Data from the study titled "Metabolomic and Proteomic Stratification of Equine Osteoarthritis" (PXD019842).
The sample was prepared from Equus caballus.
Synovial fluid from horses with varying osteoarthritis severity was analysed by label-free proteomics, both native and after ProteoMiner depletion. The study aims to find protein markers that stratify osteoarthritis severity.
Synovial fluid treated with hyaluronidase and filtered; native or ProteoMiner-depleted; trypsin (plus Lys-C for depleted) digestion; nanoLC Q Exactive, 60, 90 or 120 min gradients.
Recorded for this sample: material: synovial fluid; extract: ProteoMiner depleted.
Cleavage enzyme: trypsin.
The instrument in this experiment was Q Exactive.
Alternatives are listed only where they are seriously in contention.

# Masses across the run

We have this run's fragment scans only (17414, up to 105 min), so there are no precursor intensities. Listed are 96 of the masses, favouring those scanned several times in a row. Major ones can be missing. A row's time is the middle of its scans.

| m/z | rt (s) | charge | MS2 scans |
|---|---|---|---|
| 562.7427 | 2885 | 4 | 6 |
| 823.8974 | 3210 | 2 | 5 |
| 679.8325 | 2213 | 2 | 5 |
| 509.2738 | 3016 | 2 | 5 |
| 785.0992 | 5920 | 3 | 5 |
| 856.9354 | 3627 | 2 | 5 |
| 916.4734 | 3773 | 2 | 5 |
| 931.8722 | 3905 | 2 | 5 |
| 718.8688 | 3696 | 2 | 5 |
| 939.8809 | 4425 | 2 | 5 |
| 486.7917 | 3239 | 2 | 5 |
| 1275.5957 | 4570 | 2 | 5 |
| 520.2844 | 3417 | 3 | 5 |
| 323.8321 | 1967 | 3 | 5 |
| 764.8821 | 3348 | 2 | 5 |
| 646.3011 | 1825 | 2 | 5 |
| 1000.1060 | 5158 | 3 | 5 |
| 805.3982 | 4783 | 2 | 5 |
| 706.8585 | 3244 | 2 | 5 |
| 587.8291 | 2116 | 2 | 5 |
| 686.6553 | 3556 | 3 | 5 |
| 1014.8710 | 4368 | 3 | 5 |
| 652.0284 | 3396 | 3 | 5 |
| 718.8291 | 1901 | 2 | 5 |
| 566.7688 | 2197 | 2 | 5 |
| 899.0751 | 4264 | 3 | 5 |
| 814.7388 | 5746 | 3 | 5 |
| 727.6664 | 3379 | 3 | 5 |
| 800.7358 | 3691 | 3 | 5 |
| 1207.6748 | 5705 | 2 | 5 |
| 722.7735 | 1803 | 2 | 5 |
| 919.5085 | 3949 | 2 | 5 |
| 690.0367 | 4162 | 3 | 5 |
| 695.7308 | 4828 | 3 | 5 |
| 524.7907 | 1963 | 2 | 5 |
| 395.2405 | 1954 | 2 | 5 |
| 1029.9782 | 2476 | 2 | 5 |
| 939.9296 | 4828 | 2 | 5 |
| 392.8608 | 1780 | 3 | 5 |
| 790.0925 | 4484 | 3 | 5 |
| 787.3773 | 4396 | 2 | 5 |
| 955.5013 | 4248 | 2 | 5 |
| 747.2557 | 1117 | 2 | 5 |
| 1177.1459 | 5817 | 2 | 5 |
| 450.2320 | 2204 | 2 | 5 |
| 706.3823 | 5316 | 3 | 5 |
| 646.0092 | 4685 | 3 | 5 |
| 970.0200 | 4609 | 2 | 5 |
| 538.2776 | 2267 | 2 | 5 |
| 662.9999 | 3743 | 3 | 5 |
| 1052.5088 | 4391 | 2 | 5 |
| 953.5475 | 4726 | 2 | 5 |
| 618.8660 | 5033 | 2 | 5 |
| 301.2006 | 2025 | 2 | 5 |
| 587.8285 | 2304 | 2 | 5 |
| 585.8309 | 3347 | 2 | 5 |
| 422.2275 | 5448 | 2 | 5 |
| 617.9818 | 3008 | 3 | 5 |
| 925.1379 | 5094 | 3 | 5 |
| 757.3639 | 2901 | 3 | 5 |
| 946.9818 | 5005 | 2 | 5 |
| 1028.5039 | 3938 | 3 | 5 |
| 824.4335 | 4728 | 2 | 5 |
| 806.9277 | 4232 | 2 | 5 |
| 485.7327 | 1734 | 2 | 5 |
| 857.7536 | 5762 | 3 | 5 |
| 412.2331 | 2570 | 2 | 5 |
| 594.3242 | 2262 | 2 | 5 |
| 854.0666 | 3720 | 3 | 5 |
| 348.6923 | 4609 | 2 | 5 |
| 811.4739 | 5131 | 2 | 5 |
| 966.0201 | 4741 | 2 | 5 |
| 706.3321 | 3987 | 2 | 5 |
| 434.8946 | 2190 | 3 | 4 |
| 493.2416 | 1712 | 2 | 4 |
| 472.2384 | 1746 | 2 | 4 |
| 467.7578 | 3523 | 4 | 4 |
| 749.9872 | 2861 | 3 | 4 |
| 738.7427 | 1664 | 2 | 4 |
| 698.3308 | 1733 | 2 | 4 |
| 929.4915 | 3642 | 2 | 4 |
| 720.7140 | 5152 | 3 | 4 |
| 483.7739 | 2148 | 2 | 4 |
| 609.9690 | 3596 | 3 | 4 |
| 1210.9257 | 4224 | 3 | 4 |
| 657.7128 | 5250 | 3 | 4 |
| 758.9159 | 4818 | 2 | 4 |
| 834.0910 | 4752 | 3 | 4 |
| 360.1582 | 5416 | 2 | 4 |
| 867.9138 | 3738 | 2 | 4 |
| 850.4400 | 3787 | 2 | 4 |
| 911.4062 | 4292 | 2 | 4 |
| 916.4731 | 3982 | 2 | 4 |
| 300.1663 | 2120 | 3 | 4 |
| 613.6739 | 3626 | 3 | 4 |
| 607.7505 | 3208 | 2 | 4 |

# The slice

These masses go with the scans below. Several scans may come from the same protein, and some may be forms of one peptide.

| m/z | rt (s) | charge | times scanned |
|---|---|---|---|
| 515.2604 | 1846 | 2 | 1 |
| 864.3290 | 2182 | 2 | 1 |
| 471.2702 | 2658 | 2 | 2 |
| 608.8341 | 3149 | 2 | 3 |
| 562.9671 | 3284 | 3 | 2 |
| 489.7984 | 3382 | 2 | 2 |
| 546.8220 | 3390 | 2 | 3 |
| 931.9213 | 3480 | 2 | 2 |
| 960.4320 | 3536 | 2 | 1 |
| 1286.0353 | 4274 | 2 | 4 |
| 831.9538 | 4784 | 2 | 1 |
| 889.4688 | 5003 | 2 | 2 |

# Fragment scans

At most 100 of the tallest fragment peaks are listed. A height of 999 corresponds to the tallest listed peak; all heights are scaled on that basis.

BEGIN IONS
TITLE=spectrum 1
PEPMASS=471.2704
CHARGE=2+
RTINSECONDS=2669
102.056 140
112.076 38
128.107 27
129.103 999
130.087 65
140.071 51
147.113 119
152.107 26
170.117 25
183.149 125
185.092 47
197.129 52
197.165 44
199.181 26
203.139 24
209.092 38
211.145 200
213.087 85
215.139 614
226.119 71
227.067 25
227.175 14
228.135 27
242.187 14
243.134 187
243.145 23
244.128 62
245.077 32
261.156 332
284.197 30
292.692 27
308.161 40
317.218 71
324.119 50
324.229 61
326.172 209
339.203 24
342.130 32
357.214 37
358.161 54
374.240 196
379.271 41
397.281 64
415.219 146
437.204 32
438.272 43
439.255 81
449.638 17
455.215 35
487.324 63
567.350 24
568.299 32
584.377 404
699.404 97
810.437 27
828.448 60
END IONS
Labelled peaks: 147.113: y1, 261.156: y2, 374.240: y3, 487.324: y4, 584.377: y5, 292.692: y5 2+, 699.404: y6, 828.448: y7, 243.134: b2, 358.161: b3, 455.215: b4, 568.299: b5, 129.103: y1-H2O, 130.087: y1-NH3, 243.145: y2-H2O, 244.128: y2-NH3, 357.214: y3-NH3, 567.350: y5-NH3, 810.437: y7-H2O, 437.204: b4-H2O, 215.139: a2, 183.149: int PL-CO, 185.092: int DP-CO, 199.181: int LL-CO, 211.145: int PL, 213.087: int DP, 227.067: int ED-H2O, 227.175: int LL, 228.135: int LN, 245.077: int ED, 324.119: int EDP-H2O, 324.229: int PLL, 326.172: int DPL, 342.130: int EDP, 438.272: int PLLN, 439.255: int DPLL, 102.056: imm(E)
Ranked matches:
  LEDPLLNK, 0.99
From: Complement C3 (C3, A0A9L0RG95)

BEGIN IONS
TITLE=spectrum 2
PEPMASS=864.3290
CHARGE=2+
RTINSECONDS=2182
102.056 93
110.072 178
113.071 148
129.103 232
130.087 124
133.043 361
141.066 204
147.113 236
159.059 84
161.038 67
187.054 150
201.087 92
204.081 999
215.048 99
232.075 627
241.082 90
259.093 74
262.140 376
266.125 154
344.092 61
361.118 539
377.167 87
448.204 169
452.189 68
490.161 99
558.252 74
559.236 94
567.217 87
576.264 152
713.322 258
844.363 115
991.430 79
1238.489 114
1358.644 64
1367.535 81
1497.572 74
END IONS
Labelled peaks: 147.113: y1, 262.140: y2, 377.167: y3, 448.204: y4, 576.264: y5, 713.322: y6, 844.363: y7, 991.430: y8, 1238.489: y10, 1367.535: y11, 232.075: b2, 361.118: b3, 490.161: b4, 129.103: y1-H2O, 130.087: y1-NH3, 558.252: y5-H2O, 559.236: y5-NH3, 133.043: a1, 204.081: a2, 201.087: int AE, 241.082: int EE-H2O, 259.093: int EE, 266.125: int HQ, 452.189: int HQAD, 102.056: imm(E), 110.072: imm(H)
Ranked matches:
  C[Carbamidomethyl]AEESC[Carbamidomethyl]FMHQADDK, 0.99
From: Complement C3 (C3, A0A9L0RG95)

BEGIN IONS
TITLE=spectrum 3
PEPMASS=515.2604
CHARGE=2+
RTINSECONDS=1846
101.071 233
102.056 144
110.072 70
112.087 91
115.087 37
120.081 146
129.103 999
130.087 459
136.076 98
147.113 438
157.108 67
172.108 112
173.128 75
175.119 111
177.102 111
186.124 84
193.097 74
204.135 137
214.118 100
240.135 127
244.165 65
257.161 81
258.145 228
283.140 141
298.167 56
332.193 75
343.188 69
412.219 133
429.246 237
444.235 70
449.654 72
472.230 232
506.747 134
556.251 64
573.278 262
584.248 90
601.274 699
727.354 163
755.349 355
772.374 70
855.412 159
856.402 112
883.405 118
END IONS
Labelled peaks: 147.113: y1, 332.193: y3, 429.246: y4, 343.188: b2, 472.230: b3, 601.274: b4, 755.349: b6, 883.405: b7, 129.103: y1-H2O, 130.087: y1-NH3, 257.161: y2-H2O, 258.145: y2-NH3, 412.219: y4-NH3, 584.248: b4-NH3, 444.235: a3, 573.278: a4, 727.354: a6, 855.412: a7, 506.747: prec-NH3 2+, 283.140: int PGQ, 101.071: imm(Q), 102.056: imm(E), 112.087: imm(R-NH3)
Ranked matches:
  RWEEPGQK, 0.99
From: Complement C3 (C3, A0A9L0RG95)

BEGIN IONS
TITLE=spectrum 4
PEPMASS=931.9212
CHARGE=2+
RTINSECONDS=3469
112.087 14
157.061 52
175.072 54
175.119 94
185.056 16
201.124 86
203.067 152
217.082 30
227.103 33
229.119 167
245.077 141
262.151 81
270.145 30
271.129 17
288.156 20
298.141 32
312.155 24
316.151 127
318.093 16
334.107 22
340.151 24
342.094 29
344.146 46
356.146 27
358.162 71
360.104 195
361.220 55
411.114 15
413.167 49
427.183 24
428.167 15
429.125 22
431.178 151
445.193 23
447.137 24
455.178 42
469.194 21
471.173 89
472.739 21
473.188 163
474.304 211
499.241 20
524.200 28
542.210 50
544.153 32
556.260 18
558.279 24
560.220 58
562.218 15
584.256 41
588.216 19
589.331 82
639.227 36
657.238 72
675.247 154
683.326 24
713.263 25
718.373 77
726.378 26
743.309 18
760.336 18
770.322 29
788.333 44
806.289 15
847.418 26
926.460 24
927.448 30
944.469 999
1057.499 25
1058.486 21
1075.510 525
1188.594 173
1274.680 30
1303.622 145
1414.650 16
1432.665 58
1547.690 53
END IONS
Labelled peaks: 175.119: y1, 262.151: y2, 361.220: y3, 474.304: y4, 589.331: y5, 718.373: y6, 847.418: y7, 944.469: y8, 472.739: y8 2+, 1075.510: y9, 1188.594: y10, 1303.622: y11, 1432.665: y12, 1547.690: y13, 203.067: b2, 316.151: b3, 431.178: b4, 560.220: b5, 675.247: b6, 788.333: b7, 926.460: y8-H2O, 927.448: y8-NH3, 1057.499: y9-H2O, 1058.486: y9-NH3, 1414.650: y12-H2O, 185.056: b2-H2O, 298.141: b3-H2O, 413.167: b4-H2O, 542.210: b5-H2O, 657.238: b6-H2O, 770.322: b7-H2O, 175.072: a2, 288.156: a3, 760.336: a7, 201.124: int DL-CO, 217.082: int DE-CO, 227.103: int PE, 229.119: int DL, 245.077: int DE, 340.151: int LDE-H2O, 342.094: int DED-H2O, 344.146: int DLD, 356.146: int PEE, 358.162: int LDE, 360.104: int DED, 471.173: int PEED, 473.188: int DLDE, 584.256: int PEEDI, 683.326: int PEEDIV, 112.087: imm(R-NH3)
Ranked matches:
  SDLDEDIMPEEDIVSR, 0.99
From: Complement C3 (C3, A0A9L0RG95)

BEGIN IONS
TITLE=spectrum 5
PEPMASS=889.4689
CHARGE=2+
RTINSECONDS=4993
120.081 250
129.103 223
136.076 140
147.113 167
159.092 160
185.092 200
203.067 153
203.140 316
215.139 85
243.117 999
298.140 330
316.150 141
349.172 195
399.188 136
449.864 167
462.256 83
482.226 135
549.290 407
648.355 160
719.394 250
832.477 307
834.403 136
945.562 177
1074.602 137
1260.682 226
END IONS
Labelled peaks: 147.113: y1, 349.172: y3, 462.256: y4, 549.290: y5, 648.355: y6, 719.394: y7, 832.477: y8, 945.562: y9, 1074.602: y10, 1260.682: y11, 203.067: b2, 316.150: b3, 129.103: y1-H2O, 298.140: b3-H2O, 399.188: b4-H2O, 215.139: int IT, 159.092: imm(W)
Ranked matches:
  DSITTWEILAVSLSDK, 0.99
From: Complement C3 (C3, A0A9L0RG95)

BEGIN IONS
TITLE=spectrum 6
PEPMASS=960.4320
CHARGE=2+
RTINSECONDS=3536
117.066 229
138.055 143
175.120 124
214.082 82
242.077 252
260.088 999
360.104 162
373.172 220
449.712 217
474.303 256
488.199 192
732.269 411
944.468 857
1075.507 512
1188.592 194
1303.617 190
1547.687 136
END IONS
Relative to scan 4, this peptide measures about 57.02 Da heavier. Shared peaks include that scan's y1, y4, y8, y9, y10, y11 and y13. Moved by the same mass: that scan's b2 to 260.088, b3 to 373.172, b4 to 488.199, b6 to 732.269.
Labelled peaks: 175.120: y1, 474.303: y4, 944.468: y8, 1075.507: y9, 1188.592: y10, 1303.617: y11, 1547.687: y13, 260.088: b2, 373.172: b3, 488.199: b4, 732.269: b6, 242.077: b2-H2O, 117.066: a1, 360.104: int DED
Ranked matches:
  [Carbamidomethyl]-SDLDEDIMPEEDIVSR, 0.75
  anything else, 0.25
From: Complement C3 (C3, A0A9L0RG95), if the peptide is right

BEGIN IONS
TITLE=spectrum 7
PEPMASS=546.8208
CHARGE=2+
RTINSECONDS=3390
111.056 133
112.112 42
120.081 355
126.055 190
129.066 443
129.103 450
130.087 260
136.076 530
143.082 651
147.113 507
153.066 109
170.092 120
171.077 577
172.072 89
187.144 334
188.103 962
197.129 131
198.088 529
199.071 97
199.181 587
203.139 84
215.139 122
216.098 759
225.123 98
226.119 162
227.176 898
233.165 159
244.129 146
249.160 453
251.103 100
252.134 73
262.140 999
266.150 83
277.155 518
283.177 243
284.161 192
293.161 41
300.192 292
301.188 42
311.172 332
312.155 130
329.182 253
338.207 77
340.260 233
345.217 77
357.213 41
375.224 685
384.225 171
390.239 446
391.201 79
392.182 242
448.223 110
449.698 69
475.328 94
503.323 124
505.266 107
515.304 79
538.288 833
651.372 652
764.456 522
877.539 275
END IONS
Labelled peaks: 147.113: y1, 262.140: y2, 375.224: y3, 538.288: y4, 651.372: y5, 764.456: y6, 877.539: y7, 216.098: b2, 329.182: b3, 129.103: y1-H2O, 130.087: y1-NH3, 244.129: y2-H2O, 357.213: y3-H2O, 198.088: b2-H2O, 199.071: b2-NH3, 311.172: b3-H2O, 312.155: b3-NH3, 188.103: a2, 301.188: a3, 187.144: int TL-CO, 197.129: int TL-H2O, 199.181: int LI-CO, 215.139: int TL, 227.176: int LI, 249.160: int IY-CO, 277.155: int IY, 340.260: int LII, 390.239: int IIY, 392.182: int YLD, 503.323: int LIIY, 505.266: int IYLD, 136.076: imm(Y)
Ranked matches:
  NTLIIYLDK, 0.99
From: Complement C3 (C3, A0A9L0RG95)

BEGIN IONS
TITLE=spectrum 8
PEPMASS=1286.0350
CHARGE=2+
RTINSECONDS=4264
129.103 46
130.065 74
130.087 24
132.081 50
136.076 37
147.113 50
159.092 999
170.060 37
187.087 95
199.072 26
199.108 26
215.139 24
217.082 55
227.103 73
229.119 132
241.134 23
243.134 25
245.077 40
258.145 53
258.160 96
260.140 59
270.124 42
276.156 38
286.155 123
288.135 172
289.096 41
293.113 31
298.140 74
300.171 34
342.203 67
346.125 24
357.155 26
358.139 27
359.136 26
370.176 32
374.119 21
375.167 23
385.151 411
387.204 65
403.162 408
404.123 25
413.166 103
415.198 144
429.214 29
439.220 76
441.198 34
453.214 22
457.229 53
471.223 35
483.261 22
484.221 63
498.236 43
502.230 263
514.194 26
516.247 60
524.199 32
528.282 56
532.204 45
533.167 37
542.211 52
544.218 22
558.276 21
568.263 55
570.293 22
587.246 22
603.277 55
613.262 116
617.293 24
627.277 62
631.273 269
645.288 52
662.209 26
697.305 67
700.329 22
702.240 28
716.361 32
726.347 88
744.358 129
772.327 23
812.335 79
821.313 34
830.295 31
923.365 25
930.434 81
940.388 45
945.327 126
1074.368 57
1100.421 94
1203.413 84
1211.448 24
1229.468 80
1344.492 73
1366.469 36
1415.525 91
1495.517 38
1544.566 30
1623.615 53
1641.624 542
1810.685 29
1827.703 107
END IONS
Labelled peaks: 147.113: y1, 276.156: y2, 439.220: y3, 568.263: y4, 697.305: y5, 812.335: y6, 940.388: y7, 1100.421: y8, 1229.468: y9, 1344.492: y10, 1415.525: y11, 1544.566: y12, 1641.624: y13, 821.313: y13 2+, 1827.703: y14, 217.082: b2, 403.162: b3, 502.230: b4, 631.273: b5, 744.358: b6, 930.434: b7, 129.103: y1-H2O, 130.087: y1-NH3, 258.145: y2-H2O, 923.365: y7-NH3, 1211.448: y9-H2O, 1623.615: y13-H2O, 1810.685: y14-NH3, 199.072: b2-H2O, 385.151: b3-H2O, 484.221: b4-H2O, 613.262: b5-H2O, 726.347: b6-H2O, 375.167: a3, 603.277: a5, 716.361: a6, 199.108: int PE-CO, 215.139: int EL-CO, 227.103: int PE, 229.119: int VE, 243.134: int EL, 245.077: int DE, 258.160: int WV-CO, 260.140: int TW-CO, 270.124: int TW-H2O, 286.155: int WV, 288.135: int TW, 289.096: int C[Carbamidomethyl]Q, 293.113: int EY, 298.140: int PEA, 300.171: int LW, 342.203: int VEL, 374.119: int DEE, 387.204: int TWV, 404.123: int C[Carbamidomethyl]QD, 413.166: int PEAD, 415.198: int WVE, 429.214: int ELW, 516.247: int TWVE, 528.282: int WVEL, 533.167: int DEC[Carbamidomethyl]Q, 542.211: int PEADE, 702.240: int PEADEC[Carbamidomethyl], 136.076: imm(Y), 159.092: imm(W)
Ranked matches:
  DTWVELWPEADEC[Carbamidomethyl]QDEEYEK, 0.99
From: Complement C3 (C3, A0A9L0RG95)

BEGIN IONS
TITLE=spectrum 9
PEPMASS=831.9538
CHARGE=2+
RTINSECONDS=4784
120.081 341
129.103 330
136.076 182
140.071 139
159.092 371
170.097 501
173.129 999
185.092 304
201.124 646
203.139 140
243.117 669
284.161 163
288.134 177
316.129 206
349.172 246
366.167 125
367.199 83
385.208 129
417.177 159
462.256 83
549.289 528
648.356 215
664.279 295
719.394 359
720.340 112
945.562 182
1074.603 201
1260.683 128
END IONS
Against scan 5, the neutral mass is about 115.03 Da lighter. Shared peaks include scan 5's y3, y4, y5, y6, y7, y9, y10 and y11. Shifted by that mass: that scan's b3 to 201.124 (b2 here).
Labelled peaks: 349.172: y3, 462.256: y4, 549.289: y5, 648.356: y6, 719.394: y7, 945.562: y9, 1074.603: y10, 1260.683: y11, 201.124: b2, 129.103: y1-H2O, 284.161: b3-H2O, 385.208: b4-H2O, 173.129: a2, 288.134: int TW, 316.129: int WE, 417.177: int TWE, 159.092: imm(W)
Ranked matches:
  SITTWEILAVSLSDK, 0.99
From: Complement C3 (C3, A0A9L0RG95)

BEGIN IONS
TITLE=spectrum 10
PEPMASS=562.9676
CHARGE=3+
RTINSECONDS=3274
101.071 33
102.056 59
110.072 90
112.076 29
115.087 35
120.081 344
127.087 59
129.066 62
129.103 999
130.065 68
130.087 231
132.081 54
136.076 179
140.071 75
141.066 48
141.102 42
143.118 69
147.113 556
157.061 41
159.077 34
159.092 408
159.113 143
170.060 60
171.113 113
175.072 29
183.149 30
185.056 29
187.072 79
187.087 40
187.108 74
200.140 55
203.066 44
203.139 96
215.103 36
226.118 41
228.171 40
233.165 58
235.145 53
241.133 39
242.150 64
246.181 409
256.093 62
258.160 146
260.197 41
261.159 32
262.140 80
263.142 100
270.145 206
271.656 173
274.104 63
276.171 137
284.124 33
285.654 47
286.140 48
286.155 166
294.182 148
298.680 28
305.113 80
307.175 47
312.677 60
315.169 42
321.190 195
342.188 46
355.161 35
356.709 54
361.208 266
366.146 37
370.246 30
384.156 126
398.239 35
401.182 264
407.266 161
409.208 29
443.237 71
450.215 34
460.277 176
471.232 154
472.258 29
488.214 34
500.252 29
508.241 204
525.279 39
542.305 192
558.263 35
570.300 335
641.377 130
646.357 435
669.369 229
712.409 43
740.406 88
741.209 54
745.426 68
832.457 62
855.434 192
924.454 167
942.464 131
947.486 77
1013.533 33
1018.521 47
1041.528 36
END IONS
Labelled peaks: 147.113: y1, 246.181: y2, 361.208: y3, 460.277: y4, 646.357: y5, 745.426: y6, 832.457: y7, 947.486: y8, 1018.521: y9, 342.188: b3, 471.232: b4, 570.300: b5, 285.654: b5 2+, 669.369: b6, 740.406: b7, 855.434: b8, 942.464: b9, 1041.528: b10, 129.103: y1-H2O, 130.087: y1-NH3, 228.171: y2-H2O, 315.169: y5-NH3 2+, 924.454: b9-H2O, 443.237: a4, 542.305: a5, 641.377: a6, 712.409: a7, 1013.533: a10, 256.093: int ADS-H2O, 274.104: int ADS, 286.140: int VAD, 401.182: int WVD, 472.258: int SVWV, 488.214: int DSVW, 500.252: int VWVD, 101.071: imm(Q), 102.056: imm(E), 159.092: imm(W)
Ranked matches:
  GQREVVADSVWVDVK, 0.99
From: Complement C3 (C3, A0A9L0RG95)

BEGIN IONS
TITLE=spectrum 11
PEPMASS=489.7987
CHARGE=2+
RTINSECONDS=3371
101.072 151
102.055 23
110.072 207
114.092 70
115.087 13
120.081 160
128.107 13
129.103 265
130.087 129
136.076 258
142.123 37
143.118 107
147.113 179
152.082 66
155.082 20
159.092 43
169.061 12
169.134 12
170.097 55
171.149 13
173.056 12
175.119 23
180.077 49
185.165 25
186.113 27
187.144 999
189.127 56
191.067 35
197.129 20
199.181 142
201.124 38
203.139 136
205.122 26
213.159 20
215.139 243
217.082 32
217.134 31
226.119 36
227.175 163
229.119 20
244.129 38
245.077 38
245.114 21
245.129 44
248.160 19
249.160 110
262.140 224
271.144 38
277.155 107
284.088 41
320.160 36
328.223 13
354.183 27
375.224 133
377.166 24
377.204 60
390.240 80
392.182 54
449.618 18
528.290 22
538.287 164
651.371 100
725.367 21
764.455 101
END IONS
Compared with scan 7, this peptide measures about 114.04 Da lighter. Shared peaks include scan 7's y1, y2, y3, y4, y5 and y6. Moved by the same mass: that scan's b3 to 215.139 (b2 here).
Labelled peaks: 147.113: y1, 262.140: y2, 375.224: y3, 538.287: y4, 651.371: y5, 764.455: y6, 215.139: b2, 328.223: b3, 129.103: y1-H2O, 130.087: y1-NH3, 244.129: y2-H2O, 245.114: y2-NH3, 197.129: b2-H2O, 187.144: a2, 199.181: int LI-CO, 201.124: int LD-CO, 227.175: int LI, 229.119: int LD, 249.160: int IY-CO, 277.155: int IY, 390.240: int IIY, 392.182: int YLD, 136.076: imm(Y)
Ranked matches:
  TLIIYLDK, 0.99
From: Complement C3 (C3, A0A9L0RG95)

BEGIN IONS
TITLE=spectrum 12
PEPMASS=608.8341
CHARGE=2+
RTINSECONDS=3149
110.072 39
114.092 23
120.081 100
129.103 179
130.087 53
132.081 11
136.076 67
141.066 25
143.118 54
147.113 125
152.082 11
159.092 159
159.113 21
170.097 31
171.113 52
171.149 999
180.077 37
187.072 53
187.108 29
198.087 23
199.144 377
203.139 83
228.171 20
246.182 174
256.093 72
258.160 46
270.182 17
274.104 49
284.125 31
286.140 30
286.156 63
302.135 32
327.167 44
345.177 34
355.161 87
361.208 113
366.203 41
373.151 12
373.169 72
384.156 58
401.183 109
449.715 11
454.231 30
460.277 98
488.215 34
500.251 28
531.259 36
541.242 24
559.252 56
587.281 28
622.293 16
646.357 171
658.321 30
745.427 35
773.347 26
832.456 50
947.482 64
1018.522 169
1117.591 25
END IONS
Relative to scan 10, the neutral mass is about 470.23 Da lighter. Recurring here: scan 10's y2, y3, y4, y5, y6, y7, y8 and y9. Shifted by that mass: that scan's b6 to 199.144 (b2 here), b7 to 270.182 (b3 here).
Labelled peaks: 147.113: y1, 246.182: y2, 361.208: y3, 460.277: y4, 646.357: y5, 745.427: y6, 832.456: y7, 947.482: y8, 1018.522: y9, 1117.591: y10, 199.144: b2, 270.182: b3, 129.103: y1-H2O, 130.087: y1-NH3, 228.171: y2-H2O, 454.231: b5-H2O, 171.149: a2, 143.118: int VA-CO, 159.113: int SV-CO, 171.113: int VA, 187.072: int AD, 187.108: int SV, 256.093: int ADS-H2O, 258.160: int VW-CO, 274.104: int ADS, 284.125: int DSV-H2O, 286.140: int VAD, 286.156: int VW, 302.135: int DSV, 373.169: int VADS, 401.183: int WVD, 488.215: int DSVW, 500.251: int VWVD, 159.092: imm(W)
Ranked matches:
  VVADSVWVDVK, 0.99
From: Complement C3 (C3, A0A9L0RG95)

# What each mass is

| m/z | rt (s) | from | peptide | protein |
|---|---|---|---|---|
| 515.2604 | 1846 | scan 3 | RWEEPGQK | Complement C3 (A0A9L0RG95) |
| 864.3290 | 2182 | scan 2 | C[Carbamidomethyl]AEESC[Carbamidomethyl]FMHQADDK | Complement C3 (A0A9L0RG95) |
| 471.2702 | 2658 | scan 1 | LEDPLLNK | Complement C3 (A0A9L0RG95) |
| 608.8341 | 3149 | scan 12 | VVADSVWVDVK | Complement C3 (A0A9L0RG95) |
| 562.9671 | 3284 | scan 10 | GQREVVADSVWVDVK | Complement C3 (A0A9L0RG95) |
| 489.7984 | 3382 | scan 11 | TLIIYLDK | Complement C3 (A0A9L0RG95) |
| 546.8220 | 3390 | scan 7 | NTLIIYLDK | Complement C3 (A0A9L0RG95) |
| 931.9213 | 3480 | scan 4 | SDLDEDIMPEEDIVSR | Complement C3 (A0A9L0RG95) |
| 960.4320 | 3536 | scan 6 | [Carbamidomethyl]-SDLDEDIMPEEDIVSR (uncertain) | Complement C3 (A0A9L0RG95), if the peptide is right |
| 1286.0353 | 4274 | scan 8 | DTWVELWPEADEC[Carbamidomethyl]QDEEYEK | Complement C3 (A0A9L0RG95) |
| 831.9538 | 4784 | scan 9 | SITTWEILAVSLSDK | Complement C3 (A0A9L0RG95) |
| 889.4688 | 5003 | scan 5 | DSITTWEILAVSLSDK | Complement C3 (A0A9L0RG95) |

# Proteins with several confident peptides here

- Scans 1, 2, 3, 4, 5, 7, 8, 9, 10, 11 and 12: 11 peptides of Complement C3 (C3, A0A9L0RG95). These scans cover residues 614-628, 822-837, 870-885, 1275-1282, 1292-1299, 1515-1523, 1586-1599 and 1698-1717 of its 1736 residues. Scan 6 may belong here too.